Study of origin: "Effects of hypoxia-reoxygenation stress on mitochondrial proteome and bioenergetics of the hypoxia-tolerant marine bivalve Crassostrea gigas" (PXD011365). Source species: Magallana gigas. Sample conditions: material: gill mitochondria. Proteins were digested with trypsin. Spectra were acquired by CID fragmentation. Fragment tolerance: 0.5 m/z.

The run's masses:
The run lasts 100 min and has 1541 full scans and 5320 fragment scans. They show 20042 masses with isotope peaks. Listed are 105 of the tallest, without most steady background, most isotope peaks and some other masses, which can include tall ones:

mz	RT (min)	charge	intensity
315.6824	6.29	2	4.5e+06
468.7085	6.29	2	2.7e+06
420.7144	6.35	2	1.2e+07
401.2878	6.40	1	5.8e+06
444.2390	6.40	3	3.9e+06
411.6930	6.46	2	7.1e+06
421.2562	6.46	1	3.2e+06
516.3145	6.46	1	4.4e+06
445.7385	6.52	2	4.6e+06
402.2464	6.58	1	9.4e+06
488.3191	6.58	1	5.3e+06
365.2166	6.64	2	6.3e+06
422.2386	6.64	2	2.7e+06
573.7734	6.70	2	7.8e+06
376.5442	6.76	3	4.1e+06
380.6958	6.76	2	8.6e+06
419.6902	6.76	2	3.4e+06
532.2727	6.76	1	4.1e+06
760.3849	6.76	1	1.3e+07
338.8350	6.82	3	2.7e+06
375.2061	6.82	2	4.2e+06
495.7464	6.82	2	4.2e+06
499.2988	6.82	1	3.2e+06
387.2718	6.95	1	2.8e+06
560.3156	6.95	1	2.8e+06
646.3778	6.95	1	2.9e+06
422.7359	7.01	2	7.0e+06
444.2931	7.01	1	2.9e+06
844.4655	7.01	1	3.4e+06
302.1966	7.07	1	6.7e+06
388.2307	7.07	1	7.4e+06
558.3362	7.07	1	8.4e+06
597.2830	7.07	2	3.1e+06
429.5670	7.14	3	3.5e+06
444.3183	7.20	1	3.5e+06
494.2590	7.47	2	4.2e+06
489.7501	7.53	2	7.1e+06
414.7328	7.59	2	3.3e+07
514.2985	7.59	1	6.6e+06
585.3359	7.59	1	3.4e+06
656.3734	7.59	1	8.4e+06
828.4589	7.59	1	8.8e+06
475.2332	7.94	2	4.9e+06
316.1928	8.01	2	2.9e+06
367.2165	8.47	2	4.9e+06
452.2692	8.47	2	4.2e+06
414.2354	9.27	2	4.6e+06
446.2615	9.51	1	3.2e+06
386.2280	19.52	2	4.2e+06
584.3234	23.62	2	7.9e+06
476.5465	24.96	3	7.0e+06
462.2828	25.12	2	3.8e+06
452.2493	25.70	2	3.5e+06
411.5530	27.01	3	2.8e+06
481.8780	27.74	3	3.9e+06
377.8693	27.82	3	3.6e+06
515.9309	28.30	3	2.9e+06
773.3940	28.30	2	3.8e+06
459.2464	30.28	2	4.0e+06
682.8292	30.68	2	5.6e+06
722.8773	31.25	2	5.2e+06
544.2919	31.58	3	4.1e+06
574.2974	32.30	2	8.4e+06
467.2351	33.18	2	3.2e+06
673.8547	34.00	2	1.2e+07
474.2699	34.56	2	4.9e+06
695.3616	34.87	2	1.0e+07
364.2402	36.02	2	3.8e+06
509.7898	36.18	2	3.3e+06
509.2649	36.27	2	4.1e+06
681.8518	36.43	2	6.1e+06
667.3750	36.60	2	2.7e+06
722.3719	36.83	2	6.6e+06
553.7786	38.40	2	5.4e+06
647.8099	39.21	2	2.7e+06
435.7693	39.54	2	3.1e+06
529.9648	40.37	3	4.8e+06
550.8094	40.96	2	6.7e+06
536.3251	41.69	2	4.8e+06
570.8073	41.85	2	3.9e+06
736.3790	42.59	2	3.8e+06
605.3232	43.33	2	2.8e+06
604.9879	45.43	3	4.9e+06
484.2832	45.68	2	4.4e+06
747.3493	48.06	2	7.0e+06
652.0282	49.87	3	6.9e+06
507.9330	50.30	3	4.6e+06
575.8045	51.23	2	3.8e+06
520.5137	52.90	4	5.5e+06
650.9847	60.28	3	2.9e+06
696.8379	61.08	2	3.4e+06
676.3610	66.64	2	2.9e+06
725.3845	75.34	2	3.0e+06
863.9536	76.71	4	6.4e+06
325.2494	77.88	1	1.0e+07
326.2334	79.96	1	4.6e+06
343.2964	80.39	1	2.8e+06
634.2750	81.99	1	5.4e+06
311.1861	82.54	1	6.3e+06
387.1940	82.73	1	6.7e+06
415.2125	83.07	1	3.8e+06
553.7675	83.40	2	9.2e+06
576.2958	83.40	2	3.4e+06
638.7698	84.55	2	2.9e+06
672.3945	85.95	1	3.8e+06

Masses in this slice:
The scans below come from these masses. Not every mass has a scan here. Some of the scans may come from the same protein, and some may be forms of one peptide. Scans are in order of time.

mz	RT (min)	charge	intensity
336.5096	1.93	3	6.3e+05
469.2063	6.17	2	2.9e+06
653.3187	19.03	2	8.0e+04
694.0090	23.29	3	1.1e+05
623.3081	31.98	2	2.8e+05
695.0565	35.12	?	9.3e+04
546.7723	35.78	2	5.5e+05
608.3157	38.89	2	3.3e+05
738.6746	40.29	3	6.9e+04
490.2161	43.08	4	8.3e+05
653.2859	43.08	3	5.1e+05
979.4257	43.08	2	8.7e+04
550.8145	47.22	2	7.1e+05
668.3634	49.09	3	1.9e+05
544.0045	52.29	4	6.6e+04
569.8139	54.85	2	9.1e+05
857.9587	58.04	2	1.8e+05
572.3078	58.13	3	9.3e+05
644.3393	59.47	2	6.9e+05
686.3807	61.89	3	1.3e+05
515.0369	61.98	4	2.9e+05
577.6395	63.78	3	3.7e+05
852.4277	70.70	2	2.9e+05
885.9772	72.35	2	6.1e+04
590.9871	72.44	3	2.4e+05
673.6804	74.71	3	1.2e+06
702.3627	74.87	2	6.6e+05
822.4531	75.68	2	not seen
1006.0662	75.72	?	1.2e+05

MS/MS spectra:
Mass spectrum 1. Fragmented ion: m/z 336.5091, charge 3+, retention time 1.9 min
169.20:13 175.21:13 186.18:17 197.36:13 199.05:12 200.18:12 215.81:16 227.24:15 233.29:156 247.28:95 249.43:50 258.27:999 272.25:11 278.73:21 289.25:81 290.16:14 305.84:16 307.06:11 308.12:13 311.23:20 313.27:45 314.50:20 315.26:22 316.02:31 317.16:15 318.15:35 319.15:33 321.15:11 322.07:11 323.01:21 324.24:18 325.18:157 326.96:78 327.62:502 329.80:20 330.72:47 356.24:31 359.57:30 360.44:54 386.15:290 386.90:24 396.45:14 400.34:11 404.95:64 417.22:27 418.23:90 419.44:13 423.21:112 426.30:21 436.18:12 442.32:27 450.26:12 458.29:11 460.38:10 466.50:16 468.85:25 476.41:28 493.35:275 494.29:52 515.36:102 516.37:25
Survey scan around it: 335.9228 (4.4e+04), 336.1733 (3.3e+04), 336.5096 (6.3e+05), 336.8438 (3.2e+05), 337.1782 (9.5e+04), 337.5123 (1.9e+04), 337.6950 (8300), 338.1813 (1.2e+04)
Ions assigned: y2 (289.25), y3 (418.23), y4 (515.36), y4(2+) (258.27), y6(2+) (404.95), y7(2+) (468.85), b3 (356.24), b4 (493.35), b4(2+) (247.28), b4 iso1 (494.29), y4 iso1 (516.37)
Likeliest peptide: AQRHPENR - confident, 99%
Protein: Saccharopine dehydrogenase (NAD(+), L-glutamate-forming) (A0A8W8LL21, Magallana gigas)

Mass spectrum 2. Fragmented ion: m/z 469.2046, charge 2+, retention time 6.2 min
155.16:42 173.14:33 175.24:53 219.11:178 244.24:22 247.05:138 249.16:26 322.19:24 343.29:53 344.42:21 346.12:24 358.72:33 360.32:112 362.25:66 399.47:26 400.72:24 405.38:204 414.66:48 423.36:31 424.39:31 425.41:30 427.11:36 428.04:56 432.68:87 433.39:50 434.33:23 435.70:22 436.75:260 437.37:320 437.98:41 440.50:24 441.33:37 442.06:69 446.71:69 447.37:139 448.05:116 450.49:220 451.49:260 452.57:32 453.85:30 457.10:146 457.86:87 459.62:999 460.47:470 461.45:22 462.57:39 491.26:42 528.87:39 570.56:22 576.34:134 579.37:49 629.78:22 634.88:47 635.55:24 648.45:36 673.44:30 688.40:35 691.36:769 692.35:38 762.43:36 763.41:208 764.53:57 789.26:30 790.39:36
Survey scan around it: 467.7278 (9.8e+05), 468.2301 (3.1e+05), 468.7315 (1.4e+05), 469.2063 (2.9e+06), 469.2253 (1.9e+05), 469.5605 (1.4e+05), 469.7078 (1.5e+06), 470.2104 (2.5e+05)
Ions assigned: y1 (175.24), y3 (360.32), y4 (447.37), y5 (576.34), y6 (691.36), y7 (790.39), b3 (362.25), b4 (491.26), b7 (763.41), y3-NH3 (343.29), y6-H2O (673.44), a2 (219.11), y6 iso1 (692.35), b7 iso1 (764.53)
Likeliest peptide: M(ox)VDESGQR - confident, 99%
Protein: Saccharopine dehydrogenase (NAD(+), L-glutamate-forming) (A0A8W8LL21, Magallana gigas)

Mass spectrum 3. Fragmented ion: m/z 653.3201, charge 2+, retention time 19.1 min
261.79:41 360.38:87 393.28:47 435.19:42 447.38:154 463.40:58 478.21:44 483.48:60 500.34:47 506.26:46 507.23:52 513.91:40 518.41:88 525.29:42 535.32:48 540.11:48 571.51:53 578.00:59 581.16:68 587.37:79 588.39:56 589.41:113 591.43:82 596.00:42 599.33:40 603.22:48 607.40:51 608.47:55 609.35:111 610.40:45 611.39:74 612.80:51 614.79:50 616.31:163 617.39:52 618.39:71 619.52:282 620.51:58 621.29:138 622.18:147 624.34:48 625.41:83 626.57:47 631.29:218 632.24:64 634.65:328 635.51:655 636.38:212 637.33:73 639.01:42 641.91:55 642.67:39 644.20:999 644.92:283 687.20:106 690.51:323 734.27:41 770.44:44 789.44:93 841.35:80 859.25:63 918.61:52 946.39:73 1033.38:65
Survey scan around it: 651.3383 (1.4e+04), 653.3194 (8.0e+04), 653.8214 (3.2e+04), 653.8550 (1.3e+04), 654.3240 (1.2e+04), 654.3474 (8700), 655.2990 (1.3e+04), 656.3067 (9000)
Ions assigned: y3 (360.38), y4 (447.38), y5 (518.41), y6 (619.52), y7 (690.51), y8 (789.44), b6 (616.31), b7 (687.20), b10 (946.39), b6-NH3 (599.33), b8-H2O (770.44), prec-H2O(2+) (644.20), b6 iso1 (617.39), y6 iso1 (620.51)
Likeliest peptide: SNADEVATASNVK - confident, 99%
Protein: Nidogen-1 (A0A8W8IDE4, Magallana gigas)

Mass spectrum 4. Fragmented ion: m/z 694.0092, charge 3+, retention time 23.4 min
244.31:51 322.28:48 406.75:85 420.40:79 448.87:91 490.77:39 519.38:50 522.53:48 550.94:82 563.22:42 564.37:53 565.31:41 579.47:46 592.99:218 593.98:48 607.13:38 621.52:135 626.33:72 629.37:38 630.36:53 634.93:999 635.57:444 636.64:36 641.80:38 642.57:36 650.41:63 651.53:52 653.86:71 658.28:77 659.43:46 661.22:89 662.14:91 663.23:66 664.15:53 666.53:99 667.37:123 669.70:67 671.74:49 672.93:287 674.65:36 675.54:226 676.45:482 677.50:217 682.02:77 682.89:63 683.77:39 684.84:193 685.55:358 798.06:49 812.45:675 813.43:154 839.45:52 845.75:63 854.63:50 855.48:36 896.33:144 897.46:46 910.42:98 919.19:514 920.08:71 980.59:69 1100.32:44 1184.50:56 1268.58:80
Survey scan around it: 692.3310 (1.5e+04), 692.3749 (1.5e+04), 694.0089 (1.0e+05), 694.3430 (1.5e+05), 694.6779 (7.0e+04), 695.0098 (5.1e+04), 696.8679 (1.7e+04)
Ions assigned: y7 (839.45), y7(2+) (420.40), y8 (896.33), y8(2+) (448.87), y10(2+) (550.94), y12 (1268.58), y12(2+) (634.93), b8 (812.45), b8(2+) (406.75), b10 (980.59), b10(2+) (490.77), b11(2+) (519.38), b12 (1184.50), b12(2+) (592.99), b13(2+) (621.52), b14(2+) (669.70), b16(2+) (798.06), b18(2+) (919.19), b14-H2O(2+) or b14-NH3(2+) (661.22), b8 iso1 (813.43), y8 iso1 (897.46)
Likeliest peptide: M(ox)SRPGPGIPAGM(ox)GPQQNQPK - confident, 98%
Protein: Constitutive coactivator of PPAR-gamma-like protein 1-like protein (CGI_10003331, K1PD57, Magallana gigas)

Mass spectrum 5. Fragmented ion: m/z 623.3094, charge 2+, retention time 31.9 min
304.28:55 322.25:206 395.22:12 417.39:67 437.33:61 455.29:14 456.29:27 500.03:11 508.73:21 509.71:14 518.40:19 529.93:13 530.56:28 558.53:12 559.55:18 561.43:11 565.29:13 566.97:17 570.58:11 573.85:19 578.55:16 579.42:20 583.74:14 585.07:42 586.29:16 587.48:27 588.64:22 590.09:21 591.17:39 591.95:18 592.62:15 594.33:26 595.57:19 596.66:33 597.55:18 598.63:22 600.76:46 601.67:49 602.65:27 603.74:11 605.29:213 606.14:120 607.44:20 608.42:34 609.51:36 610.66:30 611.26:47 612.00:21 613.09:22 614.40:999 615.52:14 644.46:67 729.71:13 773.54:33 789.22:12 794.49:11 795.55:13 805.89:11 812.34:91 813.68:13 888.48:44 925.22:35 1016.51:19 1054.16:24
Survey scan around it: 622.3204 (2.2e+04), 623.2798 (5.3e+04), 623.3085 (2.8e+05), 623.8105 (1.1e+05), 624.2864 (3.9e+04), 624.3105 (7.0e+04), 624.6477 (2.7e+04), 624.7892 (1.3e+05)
Ions assigned: y2 (304.28), y3 (417.39), y4 (530.56), y5 (644.46), y6 (773.54), y7 (888.48), b4-NH3 (456.29), b7-NH3 (812.34), prec-H2O(2+) (614.40)
Likeliest peptide: QTQDENLLER - confident, 99%
Protein: Nidogen-1 (A0A8W8IDE4, Magallana gigas)

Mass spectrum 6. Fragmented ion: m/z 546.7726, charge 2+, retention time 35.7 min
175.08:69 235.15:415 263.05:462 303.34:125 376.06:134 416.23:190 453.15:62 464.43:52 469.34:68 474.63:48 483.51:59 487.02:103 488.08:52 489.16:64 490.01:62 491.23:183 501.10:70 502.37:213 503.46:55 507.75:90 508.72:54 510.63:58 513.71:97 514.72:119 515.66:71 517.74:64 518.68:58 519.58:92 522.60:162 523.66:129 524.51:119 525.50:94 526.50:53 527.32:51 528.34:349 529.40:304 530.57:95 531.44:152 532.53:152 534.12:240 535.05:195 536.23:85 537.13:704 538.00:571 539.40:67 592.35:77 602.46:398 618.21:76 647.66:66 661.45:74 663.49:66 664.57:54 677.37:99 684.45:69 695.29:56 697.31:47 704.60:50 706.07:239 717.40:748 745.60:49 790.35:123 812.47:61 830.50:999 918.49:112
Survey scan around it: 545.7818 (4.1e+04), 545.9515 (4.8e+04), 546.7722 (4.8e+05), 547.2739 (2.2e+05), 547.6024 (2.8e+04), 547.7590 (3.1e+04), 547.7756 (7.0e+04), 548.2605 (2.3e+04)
Ions assigned: y1 (175.08), y2 (303.34), y3 (416.23), y5 (602.46), y6 (717.40), y7 (830.50), b2 (263.05), b3 (376.06), b4 (491.23), b6 (677.37), b7 (790.35), b8 (918.49), y7-H2O (812.47), a2 (235.15)
Likeliest peptide: DM(ox)IDEGLKR - confident, 98%
Protein: G-protein coupled receptor 98 (A0A8W8HXL7, Magallana gigas)

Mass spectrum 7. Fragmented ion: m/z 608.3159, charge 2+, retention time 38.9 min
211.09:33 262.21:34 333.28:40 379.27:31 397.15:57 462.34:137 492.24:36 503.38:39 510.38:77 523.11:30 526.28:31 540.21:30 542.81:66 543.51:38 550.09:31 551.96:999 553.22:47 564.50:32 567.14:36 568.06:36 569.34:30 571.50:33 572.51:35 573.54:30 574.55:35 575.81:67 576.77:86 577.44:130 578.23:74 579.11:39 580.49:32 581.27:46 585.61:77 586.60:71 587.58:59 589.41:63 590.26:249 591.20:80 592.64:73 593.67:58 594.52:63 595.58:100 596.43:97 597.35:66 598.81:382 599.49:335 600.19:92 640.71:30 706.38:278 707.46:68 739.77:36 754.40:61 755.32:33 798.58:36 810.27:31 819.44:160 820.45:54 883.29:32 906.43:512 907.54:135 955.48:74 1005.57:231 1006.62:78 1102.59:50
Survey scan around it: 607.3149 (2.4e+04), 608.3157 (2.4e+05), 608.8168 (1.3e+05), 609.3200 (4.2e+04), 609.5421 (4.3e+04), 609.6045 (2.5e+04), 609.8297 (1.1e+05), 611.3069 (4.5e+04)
Ions assigned: y2 (262.21), y3 (333.28), y4 (462.34), y5 (577.44), y6 (706.38), y7 (819.44), y8 (906.43), y9 (1005.57), y9(2+) (503.38), y10 (1102.59), y10(2+) (551.96), b5 (510.38), b7 (754.40), b4-H2O (379.27), prec-H2O(2+) (598.81), prec-NH3(2+) (600.19), y6 iso1 (707.46), b7 iso1 (755.32), y7 iso1 (820.45), y8 iso1 (907.54), y9 iso1 (1006.62)
Likeliest peptide: IPVSLEDEASR - confident, 99%
Protein: Constitutive coactivator of PPAR-gamma-like protein 1-like protein (CGI_10003331, K1PD57, Magallana gigas)

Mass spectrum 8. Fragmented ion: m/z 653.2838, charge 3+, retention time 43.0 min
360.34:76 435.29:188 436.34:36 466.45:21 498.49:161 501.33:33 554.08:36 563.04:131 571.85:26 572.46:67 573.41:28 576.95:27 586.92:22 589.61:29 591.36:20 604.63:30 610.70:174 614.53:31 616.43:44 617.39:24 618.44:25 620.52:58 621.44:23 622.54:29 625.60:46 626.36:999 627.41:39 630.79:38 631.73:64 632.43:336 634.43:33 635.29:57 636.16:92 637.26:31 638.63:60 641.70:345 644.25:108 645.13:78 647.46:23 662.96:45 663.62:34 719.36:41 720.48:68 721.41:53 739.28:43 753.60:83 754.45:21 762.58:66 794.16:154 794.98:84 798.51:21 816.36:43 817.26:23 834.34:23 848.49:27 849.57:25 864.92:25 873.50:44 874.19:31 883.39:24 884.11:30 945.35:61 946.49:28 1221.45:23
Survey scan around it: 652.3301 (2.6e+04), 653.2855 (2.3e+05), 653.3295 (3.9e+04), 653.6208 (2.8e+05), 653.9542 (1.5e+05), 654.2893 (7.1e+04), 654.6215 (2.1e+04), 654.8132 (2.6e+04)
Ions assigned: y3 (435.29), y5 (719.36), y6 (848.49), y7(2+) (498.49), y8(2+) (563.04), y10(2+) (662.96), y11(2+) (720.48), y12(2+) (794.16), y15(3+) (610.70), b8 (834.34), b13-H2O(2+) (753.60), y3 iso1 (436.34)
Likeliest peptide: EGGKFDAEEFEM(ox)HPYR - confident, 99%
Protein: a variant or close relative of Saccharopine dehydrogenase (NAD(+), L-glutamate-forming) (A0A8W8LL21, Magallana gigas)

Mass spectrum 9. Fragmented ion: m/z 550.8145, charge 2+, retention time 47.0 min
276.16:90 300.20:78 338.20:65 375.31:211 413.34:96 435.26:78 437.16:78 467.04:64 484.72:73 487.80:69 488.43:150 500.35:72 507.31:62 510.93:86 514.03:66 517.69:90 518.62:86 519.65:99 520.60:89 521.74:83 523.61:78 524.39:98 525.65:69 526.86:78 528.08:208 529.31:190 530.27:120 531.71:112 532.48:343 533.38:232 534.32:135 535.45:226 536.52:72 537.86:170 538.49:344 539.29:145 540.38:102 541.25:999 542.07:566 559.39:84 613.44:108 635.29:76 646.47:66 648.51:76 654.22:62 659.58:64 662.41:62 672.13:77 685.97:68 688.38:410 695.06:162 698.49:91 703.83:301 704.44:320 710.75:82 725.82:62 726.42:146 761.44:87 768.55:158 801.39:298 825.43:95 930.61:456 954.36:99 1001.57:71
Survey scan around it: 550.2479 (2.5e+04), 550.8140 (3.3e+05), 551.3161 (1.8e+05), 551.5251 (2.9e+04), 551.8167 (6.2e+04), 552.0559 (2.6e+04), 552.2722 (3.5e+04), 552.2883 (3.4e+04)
Ions assigned: y2 (276.16), y3 (375.31), y4 (488.43), y5 (559.39), y6 (688.38), y7 (801.39), y8 (930.61), y9 (1001.57), b3 (300.20), b4 (413.34), b6 (613.44), b7 (726.42), b8 (825.43), b5-H2O (524.39)
Likeliest peptide: VAELEAIVEK - confident, 99%
Protein: von Willebrand factor A domain-containing protein 7 (A0A8W8N557, Magallana gigas)

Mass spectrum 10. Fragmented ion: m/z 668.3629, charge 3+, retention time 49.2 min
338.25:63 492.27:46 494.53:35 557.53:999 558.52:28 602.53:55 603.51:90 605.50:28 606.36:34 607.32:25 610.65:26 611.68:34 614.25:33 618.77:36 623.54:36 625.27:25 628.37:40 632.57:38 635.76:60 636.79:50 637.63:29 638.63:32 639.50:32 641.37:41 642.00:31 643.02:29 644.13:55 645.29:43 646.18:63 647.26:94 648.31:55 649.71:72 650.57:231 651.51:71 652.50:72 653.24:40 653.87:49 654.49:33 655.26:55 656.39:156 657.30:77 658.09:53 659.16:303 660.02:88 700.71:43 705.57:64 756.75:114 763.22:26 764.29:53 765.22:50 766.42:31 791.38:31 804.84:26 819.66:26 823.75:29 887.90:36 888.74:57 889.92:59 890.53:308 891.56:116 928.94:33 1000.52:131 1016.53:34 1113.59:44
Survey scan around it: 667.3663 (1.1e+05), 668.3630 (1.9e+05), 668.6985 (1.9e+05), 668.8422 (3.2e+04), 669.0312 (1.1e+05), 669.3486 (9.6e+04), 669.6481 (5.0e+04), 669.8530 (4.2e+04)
Ions assigned: y4 (492.27), y7 (791.38), y9 (1016.53), y10 (1113.59), y10(2+) (557.53), b5 (606.36), b6 (705.57), b8 (890.53), b14(2+) (756.75), y5-NH3 (603.51), b8 iso1 (891.56)
Likeliest peptide: LHIIEVGQPPQGNQPFTK - confident, 99%
Protein: Clathrin heavy chain (A0A8W8KCV2, Magallana gigas)

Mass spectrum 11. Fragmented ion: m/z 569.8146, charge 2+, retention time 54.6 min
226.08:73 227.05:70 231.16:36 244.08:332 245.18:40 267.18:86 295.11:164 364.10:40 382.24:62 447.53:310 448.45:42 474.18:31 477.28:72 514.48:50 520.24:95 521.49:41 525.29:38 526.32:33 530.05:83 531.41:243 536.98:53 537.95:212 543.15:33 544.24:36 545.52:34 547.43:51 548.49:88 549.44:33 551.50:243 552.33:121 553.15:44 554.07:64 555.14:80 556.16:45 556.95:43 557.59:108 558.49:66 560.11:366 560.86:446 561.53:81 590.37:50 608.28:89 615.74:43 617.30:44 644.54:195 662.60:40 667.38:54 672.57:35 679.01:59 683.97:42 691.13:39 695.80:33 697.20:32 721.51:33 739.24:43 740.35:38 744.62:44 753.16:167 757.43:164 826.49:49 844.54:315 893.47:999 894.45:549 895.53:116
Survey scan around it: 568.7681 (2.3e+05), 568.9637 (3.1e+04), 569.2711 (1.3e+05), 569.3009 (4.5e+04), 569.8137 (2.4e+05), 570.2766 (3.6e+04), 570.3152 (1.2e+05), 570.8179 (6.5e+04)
Ions assigned: y5 (531.41), y6 (644.54), y7 (757.43), y8 (844.54), b2 (295.11), b3 (382.24), b5 (608.28), b8 (893.47), y8-H2O (826.49), b3-H2O (364.10), b4-H2O (477.28), b5-H2O (590.37), a2 (267.18), prec-H2O(2+) (560.86), b8 iso1 (894.45)
Likeliest peptide: M(ox)FSILPTSVK - confident, 99%
Protein: von Willebrand factor A domain-containing protein 7 (A0A8W8N557, Magallana gigas)

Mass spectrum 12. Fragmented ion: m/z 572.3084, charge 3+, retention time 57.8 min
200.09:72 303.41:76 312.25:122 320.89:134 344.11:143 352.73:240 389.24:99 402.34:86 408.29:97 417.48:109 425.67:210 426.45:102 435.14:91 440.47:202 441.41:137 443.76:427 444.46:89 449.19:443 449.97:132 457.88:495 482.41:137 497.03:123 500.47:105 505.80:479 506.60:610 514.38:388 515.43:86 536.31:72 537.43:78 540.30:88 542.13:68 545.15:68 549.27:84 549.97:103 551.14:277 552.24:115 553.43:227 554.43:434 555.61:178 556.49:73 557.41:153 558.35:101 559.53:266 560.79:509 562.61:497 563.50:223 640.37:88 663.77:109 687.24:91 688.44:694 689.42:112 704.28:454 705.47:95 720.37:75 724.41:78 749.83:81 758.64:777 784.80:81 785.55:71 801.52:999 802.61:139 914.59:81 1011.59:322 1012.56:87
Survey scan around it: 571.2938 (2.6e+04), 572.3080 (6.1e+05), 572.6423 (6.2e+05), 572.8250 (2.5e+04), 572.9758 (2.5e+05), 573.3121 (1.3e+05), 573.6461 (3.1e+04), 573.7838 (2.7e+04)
Ions assigned: y3 (389.24), y6 (688.44), y7 (801.52), y9 (1011.59), y9(2+) (506.60), y13(2+) (758.64), b2 (200.09), b5 (557.41), b6 (704.28), b6(2+) (352.73), b9(2+) (514.38), b12(2+) (663.77), b13(2+) (720.37), b14(2+) (784.80), b5-NH3 (540.30), b6-NH3 (687.24), y8(2+) or b8(2+) (457.88), y8 or b8 (914.59), y6 iso1 (689.42), b6 iso1 (705.47), y7 iso1 (802.61), y9 iso1 (1012.56)
Likeliest peptide: AQKDNM(ox)PLLDAIIEK - confident, 99%
Protein: Saccharopine dehydrogenase (NAD(+), L-glutamate-forming) (A0A8W8LL21, Magallana gigas)

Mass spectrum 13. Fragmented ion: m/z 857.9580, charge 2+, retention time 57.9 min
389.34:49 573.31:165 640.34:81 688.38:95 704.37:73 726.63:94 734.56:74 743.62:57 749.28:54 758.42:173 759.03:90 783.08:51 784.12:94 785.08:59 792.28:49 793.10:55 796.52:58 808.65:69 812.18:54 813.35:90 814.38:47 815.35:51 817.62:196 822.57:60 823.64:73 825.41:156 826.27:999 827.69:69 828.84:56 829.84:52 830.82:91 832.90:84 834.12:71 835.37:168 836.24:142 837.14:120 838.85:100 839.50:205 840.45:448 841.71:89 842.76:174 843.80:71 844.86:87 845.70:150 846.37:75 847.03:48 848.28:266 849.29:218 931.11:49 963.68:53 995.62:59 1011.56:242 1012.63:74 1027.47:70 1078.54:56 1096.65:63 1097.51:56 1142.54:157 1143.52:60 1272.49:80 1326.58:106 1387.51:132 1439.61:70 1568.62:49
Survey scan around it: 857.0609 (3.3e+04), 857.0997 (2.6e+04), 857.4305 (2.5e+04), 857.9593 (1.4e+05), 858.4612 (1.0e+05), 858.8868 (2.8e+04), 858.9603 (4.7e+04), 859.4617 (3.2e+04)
The same neutral mass as scan 12, in a different charge state and at about the same time. Recurring here: scan 12's b6, y3, y6, y9 and y13(2+).
Ions assigned: y3 (389.34), y5 (573.31), y6 (688.38), y9 (1011.56), y13(2+) (758.42), y14(2+) (822.57), b6 (704.37), b9 (1027.47), b10 (1142.54), b12 (1326.58), b13 (1439.61), b14 (1568.62), y14-H2O(2+) (813.35), y9 iso1 (1012.63), b10 iso1 (1143.52)
Likeliest peptide: AQKDNM(ox)PLLDAIIEK - confident, 99%
Protein: Saccharopine dehydrogenase (NAD(+), L-glutamate-forming) (A0A8W8LL21, Magallana gigas)

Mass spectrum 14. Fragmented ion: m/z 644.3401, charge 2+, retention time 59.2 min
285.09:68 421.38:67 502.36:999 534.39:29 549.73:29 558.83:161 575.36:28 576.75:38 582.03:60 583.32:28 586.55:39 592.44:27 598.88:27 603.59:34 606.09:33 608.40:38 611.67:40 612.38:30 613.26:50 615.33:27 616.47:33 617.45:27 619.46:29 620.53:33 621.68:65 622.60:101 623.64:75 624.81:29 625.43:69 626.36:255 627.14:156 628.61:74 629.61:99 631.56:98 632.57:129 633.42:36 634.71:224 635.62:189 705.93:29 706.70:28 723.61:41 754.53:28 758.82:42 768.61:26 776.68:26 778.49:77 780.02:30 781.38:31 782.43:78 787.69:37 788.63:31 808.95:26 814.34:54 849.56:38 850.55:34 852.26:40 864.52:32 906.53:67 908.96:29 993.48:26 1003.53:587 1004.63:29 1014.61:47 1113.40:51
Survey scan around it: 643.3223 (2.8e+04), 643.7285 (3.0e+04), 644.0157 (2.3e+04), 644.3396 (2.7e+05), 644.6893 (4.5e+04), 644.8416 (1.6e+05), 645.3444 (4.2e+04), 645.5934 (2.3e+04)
Ions assigned: y4 (534.39), y6 (778.49), y8 (906.53), y9 (1003.53), y9(2+) (502.36), y10(2+) (558.83), b3 (285.09), b8 (754.53), b10 (1014.61), y5-H2O (631.56), y5-NH3 (632.57), y5-NH3 iso1 (633.42), y9 iso1 (1004.63)
Likeliest peptide: GNLPGAEDLFVR - confident, 99%
Protein: Clathrin heavy chain (A0A8W8KCV2, Magallana gigas)

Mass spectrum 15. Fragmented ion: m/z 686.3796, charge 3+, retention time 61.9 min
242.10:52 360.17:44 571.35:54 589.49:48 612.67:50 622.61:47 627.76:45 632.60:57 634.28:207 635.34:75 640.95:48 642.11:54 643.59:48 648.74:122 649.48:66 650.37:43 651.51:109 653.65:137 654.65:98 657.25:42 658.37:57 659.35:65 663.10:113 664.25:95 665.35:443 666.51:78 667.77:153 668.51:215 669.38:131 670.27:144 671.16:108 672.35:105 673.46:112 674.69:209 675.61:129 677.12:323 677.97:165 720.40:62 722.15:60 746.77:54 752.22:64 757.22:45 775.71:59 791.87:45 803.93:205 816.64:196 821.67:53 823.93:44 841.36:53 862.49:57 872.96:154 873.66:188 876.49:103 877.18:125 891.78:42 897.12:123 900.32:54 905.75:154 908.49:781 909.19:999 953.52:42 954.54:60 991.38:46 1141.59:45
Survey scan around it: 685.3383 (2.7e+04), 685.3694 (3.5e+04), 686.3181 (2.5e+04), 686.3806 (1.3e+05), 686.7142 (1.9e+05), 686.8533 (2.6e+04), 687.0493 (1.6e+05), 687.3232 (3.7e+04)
Ions assigned: y5 (634.28), y7 (862.49), y8 (991.38), y14(2+) (816.64), y15(2+) (872.96), y16(2+) (908.49), y17(3+) (648.74), b2 (242.10), b6 (670.27), b9 (953.52), b12(2+) (663.10), y5 iso1 (635.34)
Likeliest peptide: LKAIEDLGLLEEVPM(ox)DKK - confident, 99%
Protein: a variant or close relative of Saccharopine dehydrogenase (NAD(+), L-glutamate-forming) (A0A8W8LL21, Magallana gigas)

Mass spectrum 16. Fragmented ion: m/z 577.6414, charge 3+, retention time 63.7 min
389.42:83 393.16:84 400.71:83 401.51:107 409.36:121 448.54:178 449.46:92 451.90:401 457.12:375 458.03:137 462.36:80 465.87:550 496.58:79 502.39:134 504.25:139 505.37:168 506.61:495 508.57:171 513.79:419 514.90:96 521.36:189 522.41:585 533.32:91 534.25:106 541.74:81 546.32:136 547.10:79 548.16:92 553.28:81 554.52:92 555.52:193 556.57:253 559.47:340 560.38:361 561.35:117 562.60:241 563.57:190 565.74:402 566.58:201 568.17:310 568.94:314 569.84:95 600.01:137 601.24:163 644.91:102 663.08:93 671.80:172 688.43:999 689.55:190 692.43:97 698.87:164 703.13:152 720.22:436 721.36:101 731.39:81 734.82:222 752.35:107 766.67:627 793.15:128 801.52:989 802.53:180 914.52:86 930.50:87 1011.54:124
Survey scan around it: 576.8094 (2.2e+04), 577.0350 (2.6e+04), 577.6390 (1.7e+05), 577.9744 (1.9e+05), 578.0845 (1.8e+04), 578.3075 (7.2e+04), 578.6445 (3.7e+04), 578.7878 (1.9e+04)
Compared with scan 12, the neutral mass is about 16.00 Da heavier. The peaks in common include scan 12's y3, y6, y7, y9 and y9(2+). Moved by the same mass, divided by the ion's charge: that scan's b6 to 720.22, b9(2+) to 522.41, b12(2+) to 671.80, b14(2+) to 793.15, y13(2+) to 766.67.
Ions assigned: y3 (389.42), y4 (502.39), y6 (688.43), y7 (801.52), y7(2+) (401.51), y8 (914.52), y9 (1011.54), y9(2+) (506.61), y11(2+) (644.91), y13(2+) (766.67), b6 (720.22), b7(2+) (409.36), b8 (930.50), b8(2+) (465.87), b9(2+) (522.41), b12(2+) (671.80), b14(2+) (793.15), y6 iso1 (689.55), b6 iso1 (721.36), y7 iso1 (802.53)
Likeliest peptide: AQKDNM(diox)PLLDAIIEK - fairly confident, 85% / none of these - doubtful, 15%
Protein: Saccharopine dehydrogenase (NAD(+), L-glutamate-forming) (A0A8W8LL21, Magallana gigas)

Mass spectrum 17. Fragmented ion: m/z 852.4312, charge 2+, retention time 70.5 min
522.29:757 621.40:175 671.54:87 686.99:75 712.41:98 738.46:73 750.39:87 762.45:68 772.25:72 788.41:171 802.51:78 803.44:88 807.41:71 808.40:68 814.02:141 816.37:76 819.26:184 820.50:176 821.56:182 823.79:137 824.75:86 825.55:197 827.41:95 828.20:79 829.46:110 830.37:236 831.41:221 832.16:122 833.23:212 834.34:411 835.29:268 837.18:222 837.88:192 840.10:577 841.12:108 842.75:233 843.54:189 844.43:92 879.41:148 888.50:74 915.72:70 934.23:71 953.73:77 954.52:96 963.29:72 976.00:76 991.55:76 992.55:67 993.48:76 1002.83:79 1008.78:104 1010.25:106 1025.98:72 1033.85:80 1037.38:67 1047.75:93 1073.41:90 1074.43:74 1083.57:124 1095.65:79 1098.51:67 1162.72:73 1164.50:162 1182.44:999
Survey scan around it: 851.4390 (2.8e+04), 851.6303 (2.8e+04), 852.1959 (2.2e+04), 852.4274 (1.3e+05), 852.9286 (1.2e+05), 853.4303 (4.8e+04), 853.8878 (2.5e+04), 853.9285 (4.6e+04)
Ions assigned: y4 (522.29), y5 (621.40), y6 (750.39), y7 (879.41), y10 (1162.72), b7 (712.41), b8 (825.55), b9 (954.52), b10 (1083.57), b8-H2O (807.41)
Likeliest peptide: AIEDLGLLEEVPM(diox)DK - doubtful, 35% / none of these - leaning, 65%
Protein: a variant or close relative of Saccharopine dehydrogenase (NAD(+), L-glutamate-forming) (A0A8W8LL21, Magallana gigas), if the peptide is right

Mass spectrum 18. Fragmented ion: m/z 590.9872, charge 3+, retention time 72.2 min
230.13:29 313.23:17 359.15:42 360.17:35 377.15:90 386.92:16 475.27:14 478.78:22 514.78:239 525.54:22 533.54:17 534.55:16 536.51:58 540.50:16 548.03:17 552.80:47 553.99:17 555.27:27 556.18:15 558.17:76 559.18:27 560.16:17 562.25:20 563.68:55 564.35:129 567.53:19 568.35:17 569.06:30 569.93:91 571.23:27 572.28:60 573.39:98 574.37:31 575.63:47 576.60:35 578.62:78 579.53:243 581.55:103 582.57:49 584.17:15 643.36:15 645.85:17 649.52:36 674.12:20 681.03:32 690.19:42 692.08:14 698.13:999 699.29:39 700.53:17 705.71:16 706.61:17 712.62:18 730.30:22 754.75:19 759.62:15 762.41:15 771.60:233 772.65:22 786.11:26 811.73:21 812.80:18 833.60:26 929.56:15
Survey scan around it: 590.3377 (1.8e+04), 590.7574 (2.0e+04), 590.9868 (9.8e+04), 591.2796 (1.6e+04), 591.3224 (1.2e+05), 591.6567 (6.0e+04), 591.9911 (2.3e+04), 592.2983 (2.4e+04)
Ions assigned: y8(2+) (478.78), y9(2+) (536.51), y11(2+) (649.52), y12(2+) (698.13), y13(2+) (771.60), y13(3+) (514.78), b2 (230.13), b3 (377.15), b3-H2O (359.15)
Likeliest peptide: DNM(ox)PLLDAIIEKNIR - fairly confident, 90%
Protein: Saccharopine dehydrogenase (NAD(+), L-glutamate-forming) (A0A8W8LL21, Magallana gigas)

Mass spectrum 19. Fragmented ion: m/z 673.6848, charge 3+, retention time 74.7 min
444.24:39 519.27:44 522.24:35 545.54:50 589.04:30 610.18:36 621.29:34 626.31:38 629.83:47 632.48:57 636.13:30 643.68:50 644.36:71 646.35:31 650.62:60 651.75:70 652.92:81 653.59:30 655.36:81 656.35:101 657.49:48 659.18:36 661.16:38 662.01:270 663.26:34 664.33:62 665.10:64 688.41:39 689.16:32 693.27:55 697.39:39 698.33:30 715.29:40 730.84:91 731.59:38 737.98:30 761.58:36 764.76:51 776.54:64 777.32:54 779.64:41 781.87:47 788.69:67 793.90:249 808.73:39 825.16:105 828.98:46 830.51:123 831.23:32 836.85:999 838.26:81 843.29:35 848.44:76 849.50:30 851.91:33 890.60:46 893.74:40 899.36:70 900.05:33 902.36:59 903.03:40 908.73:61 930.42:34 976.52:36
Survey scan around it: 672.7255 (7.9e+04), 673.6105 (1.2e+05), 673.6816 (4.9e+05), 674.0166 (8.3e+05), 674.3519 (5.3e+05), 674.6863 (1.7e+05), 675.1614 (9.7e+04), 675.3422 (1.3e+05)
Ions assigned: y5 (519.27), y6 (632.48), y8 (848.44), y9 (976.52), y12(2+) (652.92), y16(2+) (838.26), b4 (444.24), b6 (644.36), b7 (715.29), b9 (930.42), y8-H2O (830.51), y8 iso1 (849.50)
Likeliest peptide: NTEVTVASQLQSELDSLGK - confident, 99%
Protein: a variant or close relative of Saccharopine dehydrogenase (NAD(+), L-glutamate-forming) (A0A8W8LL21, Magallana gigas)

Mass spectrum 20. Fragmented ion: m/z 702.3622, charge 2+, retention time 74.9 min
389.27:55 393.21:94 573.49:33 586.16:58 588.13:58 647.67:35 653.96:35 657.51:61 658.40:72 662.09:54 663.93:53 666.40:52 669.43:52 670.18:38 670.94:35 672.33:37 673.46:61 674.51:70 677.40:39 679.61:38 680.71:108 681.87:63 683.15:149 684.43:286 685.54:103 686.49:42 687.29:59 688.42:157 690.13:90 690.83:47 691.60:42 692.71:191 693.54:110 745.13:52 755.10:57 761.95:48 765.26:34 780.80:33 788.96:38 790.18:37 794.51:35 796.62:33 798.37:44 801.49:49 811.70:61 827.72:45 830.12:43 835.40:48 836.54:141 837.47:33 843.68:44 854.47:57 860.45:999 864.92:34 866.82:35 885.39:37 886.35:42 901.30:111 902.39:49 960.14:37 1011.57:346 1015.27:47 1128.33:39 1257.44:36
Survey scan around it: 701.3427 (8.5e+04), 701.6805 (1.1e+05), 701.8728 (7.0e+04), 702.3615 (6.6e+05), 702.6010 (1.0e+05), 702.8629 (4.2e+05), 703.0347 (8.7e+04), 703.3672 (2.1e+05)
Compared with scan 16, this peptide measures about 327.19 Da lighter. Recurring here: scan 16's y3, y6, y7 and y9. Moved by the same mass: that scan's b6 to 393.21 (b3 here).
Ions assigned: y3 (389.27), y5 (573.49), y6 (688.42), y7 (801.49), y9 (1011.57), b3 (393.21), b5-NH3 (586.16), b8-NH3 (885.39)
Likeliest peptide: DNM(diox)PLLDAIIEK - fairly confident, 90%
Protein: Saccharopine dehydrogenase (NAD(+), L-glutamate-forming) (A0A8W8LL21, Magallana gigas)

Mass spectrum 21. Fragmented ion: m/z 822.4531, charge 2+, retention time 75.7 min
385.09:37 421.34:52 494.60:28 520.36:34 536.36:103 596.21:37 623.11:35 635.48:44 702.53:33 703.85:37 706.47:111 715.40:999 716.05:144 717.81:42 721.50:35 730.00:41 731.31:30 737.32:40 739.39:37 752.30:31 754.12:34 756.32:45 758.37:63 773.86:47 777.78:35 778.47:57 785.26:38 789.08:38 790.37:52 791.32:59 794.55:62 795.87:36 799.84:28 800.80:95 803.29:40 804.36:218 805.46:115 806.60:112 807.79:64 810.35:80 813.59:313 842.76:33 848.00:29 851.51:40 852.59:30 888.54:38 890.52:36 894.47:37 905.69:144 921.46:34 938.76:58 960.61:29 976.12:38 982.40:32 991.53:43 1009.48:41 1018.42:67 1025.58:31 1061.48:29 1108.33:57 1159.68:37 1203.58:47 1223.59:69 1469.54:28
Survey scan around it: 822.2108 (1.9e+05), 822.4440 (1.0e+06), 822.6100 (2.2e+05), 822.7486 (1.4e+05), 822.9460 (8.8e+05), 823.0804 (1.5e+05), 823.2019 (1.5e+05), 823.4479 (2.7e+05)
Ions assigned: y3 (421.34), y4 (536.36), y5 (635.48), y6 (706.47), y8 (905.69), y11 (1203.58), y13(2+) (715.40), b7 (739.39), b9 (938.76), b10 (1009.48), b12 (1223.59), y8-NH3 (888.54), b7-H2O (721.50), b9-NH3 (921.46), b10-H2O (991.53), prec-H2O(2+) (813.59)
Likeliest peptide: LTPENAIQAAVDFVR - fairly confident, 90%
Protein: Constitutive coactivator of PPAR-gamma-like protein 1-like protein (CGI_10003331, K1PD57, Magallana gigas)

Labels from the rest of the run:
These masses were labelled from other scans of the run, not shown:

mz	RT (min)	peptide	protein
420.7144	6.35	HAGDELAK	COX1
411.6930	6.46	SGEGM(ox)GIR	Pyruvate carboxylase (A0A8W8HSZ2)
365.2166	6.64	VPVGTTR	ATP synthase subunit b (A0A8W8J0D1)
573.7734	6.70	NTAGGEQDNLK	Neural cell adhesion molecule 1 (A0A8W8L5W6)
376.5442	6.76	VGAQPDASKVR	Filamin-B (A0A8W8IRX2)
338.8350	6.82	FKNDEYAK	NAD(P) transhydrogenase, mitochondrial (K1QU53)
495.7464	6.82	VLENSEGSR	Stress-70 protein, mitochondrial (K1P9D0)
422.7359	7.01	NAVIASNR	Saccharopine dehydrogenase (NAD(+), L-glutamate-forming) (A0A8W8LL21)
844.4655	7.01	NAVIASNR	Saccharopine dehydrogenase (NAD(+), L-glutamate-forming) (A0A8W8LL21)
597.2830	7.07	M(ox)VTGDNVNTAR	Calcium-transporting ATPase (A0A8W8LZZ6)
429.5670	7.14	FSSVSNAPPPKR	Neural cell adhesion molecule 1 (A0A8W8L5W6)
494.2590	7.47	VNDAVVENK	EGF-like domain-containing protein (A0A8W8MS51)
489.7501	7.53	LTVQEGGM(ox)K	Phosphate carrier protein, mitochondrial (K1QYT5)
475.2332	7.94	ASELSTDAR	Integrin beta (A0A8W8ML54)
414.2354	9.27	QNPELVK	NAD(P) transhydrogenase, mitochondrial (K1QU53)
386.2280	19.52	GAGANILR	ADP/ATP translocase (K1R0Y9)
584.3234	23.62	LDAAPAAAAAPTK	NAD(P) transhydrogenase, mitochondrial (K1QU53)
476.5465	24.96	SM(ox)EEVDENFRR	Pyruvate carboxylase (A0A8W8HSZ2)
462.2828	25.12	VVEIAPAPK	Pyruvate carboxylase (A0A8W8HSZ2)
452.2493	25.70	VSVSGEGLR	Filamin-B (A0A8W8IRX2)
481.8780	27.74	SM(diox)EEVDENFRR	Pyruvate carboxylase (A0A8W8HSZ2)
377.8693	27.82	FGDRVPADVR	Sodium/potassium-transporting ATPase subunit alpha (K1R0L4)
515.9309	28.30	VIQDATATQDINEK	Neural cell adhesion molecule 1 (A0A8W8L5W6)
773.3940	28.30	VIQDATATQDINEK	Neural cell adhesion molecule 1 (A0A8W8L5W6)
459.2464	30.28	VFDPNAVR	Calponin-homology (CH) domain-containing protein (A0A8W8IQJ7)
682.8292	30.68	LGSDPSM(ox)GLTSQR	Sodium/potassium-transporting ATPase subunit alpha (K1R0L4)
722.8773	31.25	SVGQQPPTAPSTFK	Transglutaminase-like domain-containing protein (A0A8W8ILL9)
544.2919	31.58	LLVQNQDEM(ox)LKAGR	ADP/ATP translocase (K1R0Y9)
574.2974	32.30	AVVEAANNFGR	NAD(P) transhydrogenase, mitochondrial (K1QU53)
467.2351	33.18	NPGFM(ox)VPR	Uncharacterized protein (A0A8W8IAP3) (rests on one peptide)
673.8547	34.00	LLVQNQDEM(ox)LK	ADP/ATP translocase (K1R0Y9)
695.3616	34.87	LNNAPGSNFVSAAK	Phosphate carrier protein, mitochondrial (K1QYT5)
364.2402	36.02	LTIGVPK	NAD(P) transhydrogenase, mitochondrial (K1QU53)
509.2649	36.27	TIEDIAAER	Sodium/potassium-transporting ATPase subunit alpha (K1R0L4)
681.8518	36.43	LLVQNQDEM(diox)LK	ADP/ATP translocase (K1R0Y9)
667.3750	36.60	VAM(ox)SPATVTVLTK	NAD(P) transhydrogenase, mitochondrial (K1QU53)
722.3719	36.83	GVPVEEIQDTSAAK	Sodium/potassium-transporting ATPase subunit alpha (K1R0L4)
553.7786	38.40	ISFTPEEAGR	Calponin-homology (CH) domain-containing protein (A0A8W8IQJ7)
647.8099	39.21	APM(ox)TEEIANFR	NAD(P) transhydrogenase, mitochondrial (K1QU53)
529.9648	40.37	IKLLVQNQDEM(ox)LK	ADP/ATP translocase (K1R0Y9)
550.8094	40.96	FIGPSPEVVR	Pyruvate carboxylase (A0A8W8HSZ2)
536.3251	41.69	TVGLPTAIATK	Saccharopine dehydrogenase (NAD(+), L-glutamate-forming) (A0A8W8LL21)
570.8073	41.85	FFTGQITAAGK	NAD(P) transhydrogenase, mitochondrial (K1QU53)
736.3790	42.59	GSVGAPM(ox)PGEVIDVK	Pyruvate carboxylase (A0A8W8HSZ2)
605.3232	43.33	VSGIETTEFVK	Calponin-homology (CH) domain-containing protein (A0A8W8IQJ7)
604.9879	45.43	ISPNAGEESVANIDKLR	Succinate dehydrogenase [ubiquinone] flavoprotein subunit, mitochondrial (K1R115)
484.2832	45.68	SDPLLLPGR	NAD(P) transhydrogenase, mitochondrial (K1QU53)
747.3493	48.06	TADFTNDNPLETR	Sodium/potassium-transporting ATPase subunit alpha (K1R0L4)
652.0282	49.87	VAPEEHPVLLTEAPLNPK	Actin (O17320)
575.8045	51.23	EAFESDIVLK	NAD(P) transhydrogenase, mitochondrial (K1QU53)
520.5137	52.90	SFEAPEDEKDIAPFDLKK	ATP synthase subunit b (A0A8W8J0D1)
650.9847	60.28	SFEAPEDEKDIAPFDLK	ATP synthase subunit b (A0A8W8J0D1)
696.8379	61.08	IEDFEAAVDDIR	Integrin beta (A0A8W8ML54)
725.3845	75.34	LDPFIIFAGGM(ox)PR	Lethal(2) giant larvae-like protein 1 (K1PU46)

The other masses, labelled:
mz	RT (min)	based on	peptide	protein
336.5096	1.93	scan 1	AQRHPENR	Saccharopine dehydrogenase (NAD(+), L-glutamate-forming) (A0A8W8LL21)
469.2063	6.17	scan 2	M(ox)VDESGQR	Saccharopine dehydrogenase (NAD(+), L-glutamate-forming) (A0A8W8LL21)
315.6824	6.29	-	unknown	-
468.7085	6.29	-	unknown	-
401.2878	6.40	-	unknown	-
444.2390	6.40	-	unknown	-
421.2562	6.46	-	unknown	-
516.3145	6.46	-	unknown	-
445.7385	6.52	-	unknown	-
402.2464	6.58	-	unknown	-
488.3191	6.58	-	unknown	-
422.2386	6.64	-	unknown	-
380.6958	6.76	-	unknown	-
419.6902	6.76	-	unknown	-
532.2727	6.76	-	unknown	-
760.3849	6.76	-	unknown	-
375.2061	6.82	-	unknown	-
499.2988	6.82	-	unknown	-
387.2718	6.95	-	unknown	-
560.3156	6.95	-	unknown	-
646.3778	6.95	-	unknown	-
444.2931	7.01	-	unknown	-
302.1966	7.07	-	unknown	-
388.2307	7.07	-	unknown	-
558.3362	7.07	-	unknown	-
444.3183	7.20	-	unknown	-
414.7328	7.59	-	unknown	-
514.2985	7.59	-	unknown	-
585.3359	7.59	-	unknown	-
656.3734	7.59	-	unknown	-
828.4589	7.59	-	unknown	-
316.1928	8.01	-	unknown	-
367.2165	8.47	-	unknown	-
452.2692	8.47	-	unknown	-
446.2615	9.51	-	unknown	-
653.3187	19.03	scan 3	SNADEVATASNVK	Nidogen-1 (A0A8W8IDE4)
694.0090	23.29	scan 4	M(ox)SRPGPGIPAGM(ox)GPQQNQPK	Constitutive coactivator of PPAR-gamma-like protein 1-like protein (K1PD57)
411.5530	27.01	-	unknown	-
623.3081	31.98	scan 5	QTQDENLLER	Nidogen-1 (A0A8W8IDE4)
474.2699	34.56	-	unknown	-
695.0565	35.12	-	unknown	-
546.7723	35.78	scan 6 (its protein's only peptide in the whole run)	DM(ox)IDEGLKR	G-protein coupled receptor 98 (A0A8W8HXL7) (rests on one peptide)
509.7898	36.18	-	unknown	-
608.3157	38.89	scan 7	IPVSLEDEASR	Constitutive coactivator of PPAR-gamma-like protein 1-like protein (K1PD57)
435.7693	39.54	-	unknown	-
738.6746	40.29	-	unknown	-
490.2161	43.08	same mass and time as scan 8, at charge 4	EGGKFDAEEFEM(ox)HPYR	a variant or close relative of Saccharopine dehydrogenase (NAD(+), L-glutamate-forming) (A0A8W8LL21)
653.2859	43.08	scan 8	EGGKFDAEEFEM(ox)HPYR	a variant or close relative of Saccharopine dehydrogenase (NAD(+), L-glutamate-forming) (A0A8W8LL21)
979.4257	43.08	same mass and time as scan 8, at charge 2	EGGKFDAEEFEM(ox)HPYR	a variant or close relative of Saccharopine dehydrogenase (NAD(+), L-glutamate-forming) (A0A8W8LL21)
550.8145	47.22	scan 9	VAELEAIVEK	von Willebrand factor A domain-containing protein 7 (A0A8W8N557)
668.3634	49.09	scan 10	LHIIEVGQPPQGNQPFTK	Clathrin heavy chain (A0A8W8KCV2)
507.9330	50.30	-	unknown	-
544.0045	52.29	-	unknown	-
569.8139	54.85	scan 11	M(ox)FSILPTSVK	von Willebrand factor A domain-containing protein 7 (A0A8W8N557)
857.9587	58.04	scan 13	AQKDNM(ox)PLLDAIIEK	Saccharopine dehydrogenase (NAD(+), L-glutamate-forming) (A0A8W8LL21)
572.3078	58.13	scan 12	AQKDNM(ox)PLLDAIIEK	Saccharopine dehydrogenase (NAD(+), L-glutamate-forming) (A0A8W8LL21)
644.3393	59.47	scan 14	GNLPGAEDLFVR	Clathrin heavy chain (A0A8W8KCV2)
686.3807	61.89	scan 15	LKAIEDLGLLEEVPM(ox)DKK	a variant or close relative of Saccharopine dehydrogenase (NAD(+), L-glutamate-forming) (A0A8W8LL21)
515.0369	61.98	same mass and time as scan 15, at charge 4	LKAIEDLGLLEEVPM(ox)DKK	a variant or close relative of Saccharopine dehydrogenase (NAD(+), L-glutamate-forming) (A0A8W8LL21)
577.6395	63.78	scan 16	AQKDNM(diox)PLLDAIIEK	Saccharopine dehydrogenase (NAD(+), L-glutamate-forming) (A0A8W8LL21)
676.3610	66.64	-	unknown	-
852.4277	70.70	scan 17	AIEDLGLLEEVPM(diox)DK (only a guess)	a variant or close relative of Saccharopine dehydrogenase (NAD(+), L-glutamate-forming) (A0A8W8LL21), if the peptide is right
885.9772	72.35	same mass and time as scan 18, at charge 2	DNM(ox)PLLDAIIEKNIR	Saccharopine dehydrogenase (NAD(+), L-glutamate-forming) (A0A8W8LL21)
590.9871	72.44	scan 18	DNM(ox)PLLDAIIEKNIR	Saccharopine dehydrogenase (NAD(+), L-glutamate-forming) (A0A8W8LL21)
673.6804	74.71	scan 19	NTEVTVASQLQSELDSLGK	a variant or close relative of Saccharopine dehydrogenase (NAD(+), L-glutamate-forming) (A0A8W8LL21)
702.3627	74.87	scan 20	DNM(diox)PLLDAIIEK	Saccharopine dehydrogenase (NAD(+), L-glutamate-forming) (A0A8W8LL21)
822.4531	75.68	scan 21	LTPENAIQAAVDFVR	Constitutive coactivator of PPAR-gamma-like protein 1-like protein (K1PD57)
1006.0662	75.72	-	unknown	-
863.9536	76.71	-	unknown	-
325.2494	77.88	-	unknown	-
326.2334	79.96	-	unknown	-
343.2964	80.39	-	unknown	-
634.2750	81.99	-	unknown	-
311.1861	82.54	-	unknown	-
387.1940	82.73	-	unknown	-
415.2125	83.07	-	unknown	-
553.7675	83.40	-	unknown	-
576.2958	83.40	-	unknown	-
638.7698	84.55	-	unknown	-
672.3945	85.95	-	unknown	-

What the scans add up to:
- Scans 1, 2, 8, 12, 13, 15, 16, 18, 19 and 20: 8 peptides of Saccharopine dehydrogenase (NAD(+), L-glutamate-forming) (A0A8W8LL21, Magallana gigas) or of its close relatives. Scan 17 may belong here too.
- Scans 3 and 5: 2 peptides of Nidogen-1 (A0A8W8IDE4, Magallana gigas). These scans cover residues 115-124 and 227-239 of its 1261 residues.
- Scans 4, 7 and 21: 3 peptides of Constitutive coactivator of PPAR-gamma-like protein 1-like protein (CGI_10003331, K1PD57, Magallana gigas). These scans cover residues 268-282, 474-484 and 783-802 of its 1027 residues.
- Scans 9 and 11: 2 peptides of von Willebrand factor A domain-containing protein 7 (A0A8W8N557, Magallana gigas). These scans cover residues 508-517 and 729-738 of its 1004 residues.
- Scans 10 and 14: 2 peptides of Clathrin heavy chain (A0A8W8KCV2, Magallana gigas). These scans cover residues 234-251 and 361-372 of its 1686 residues.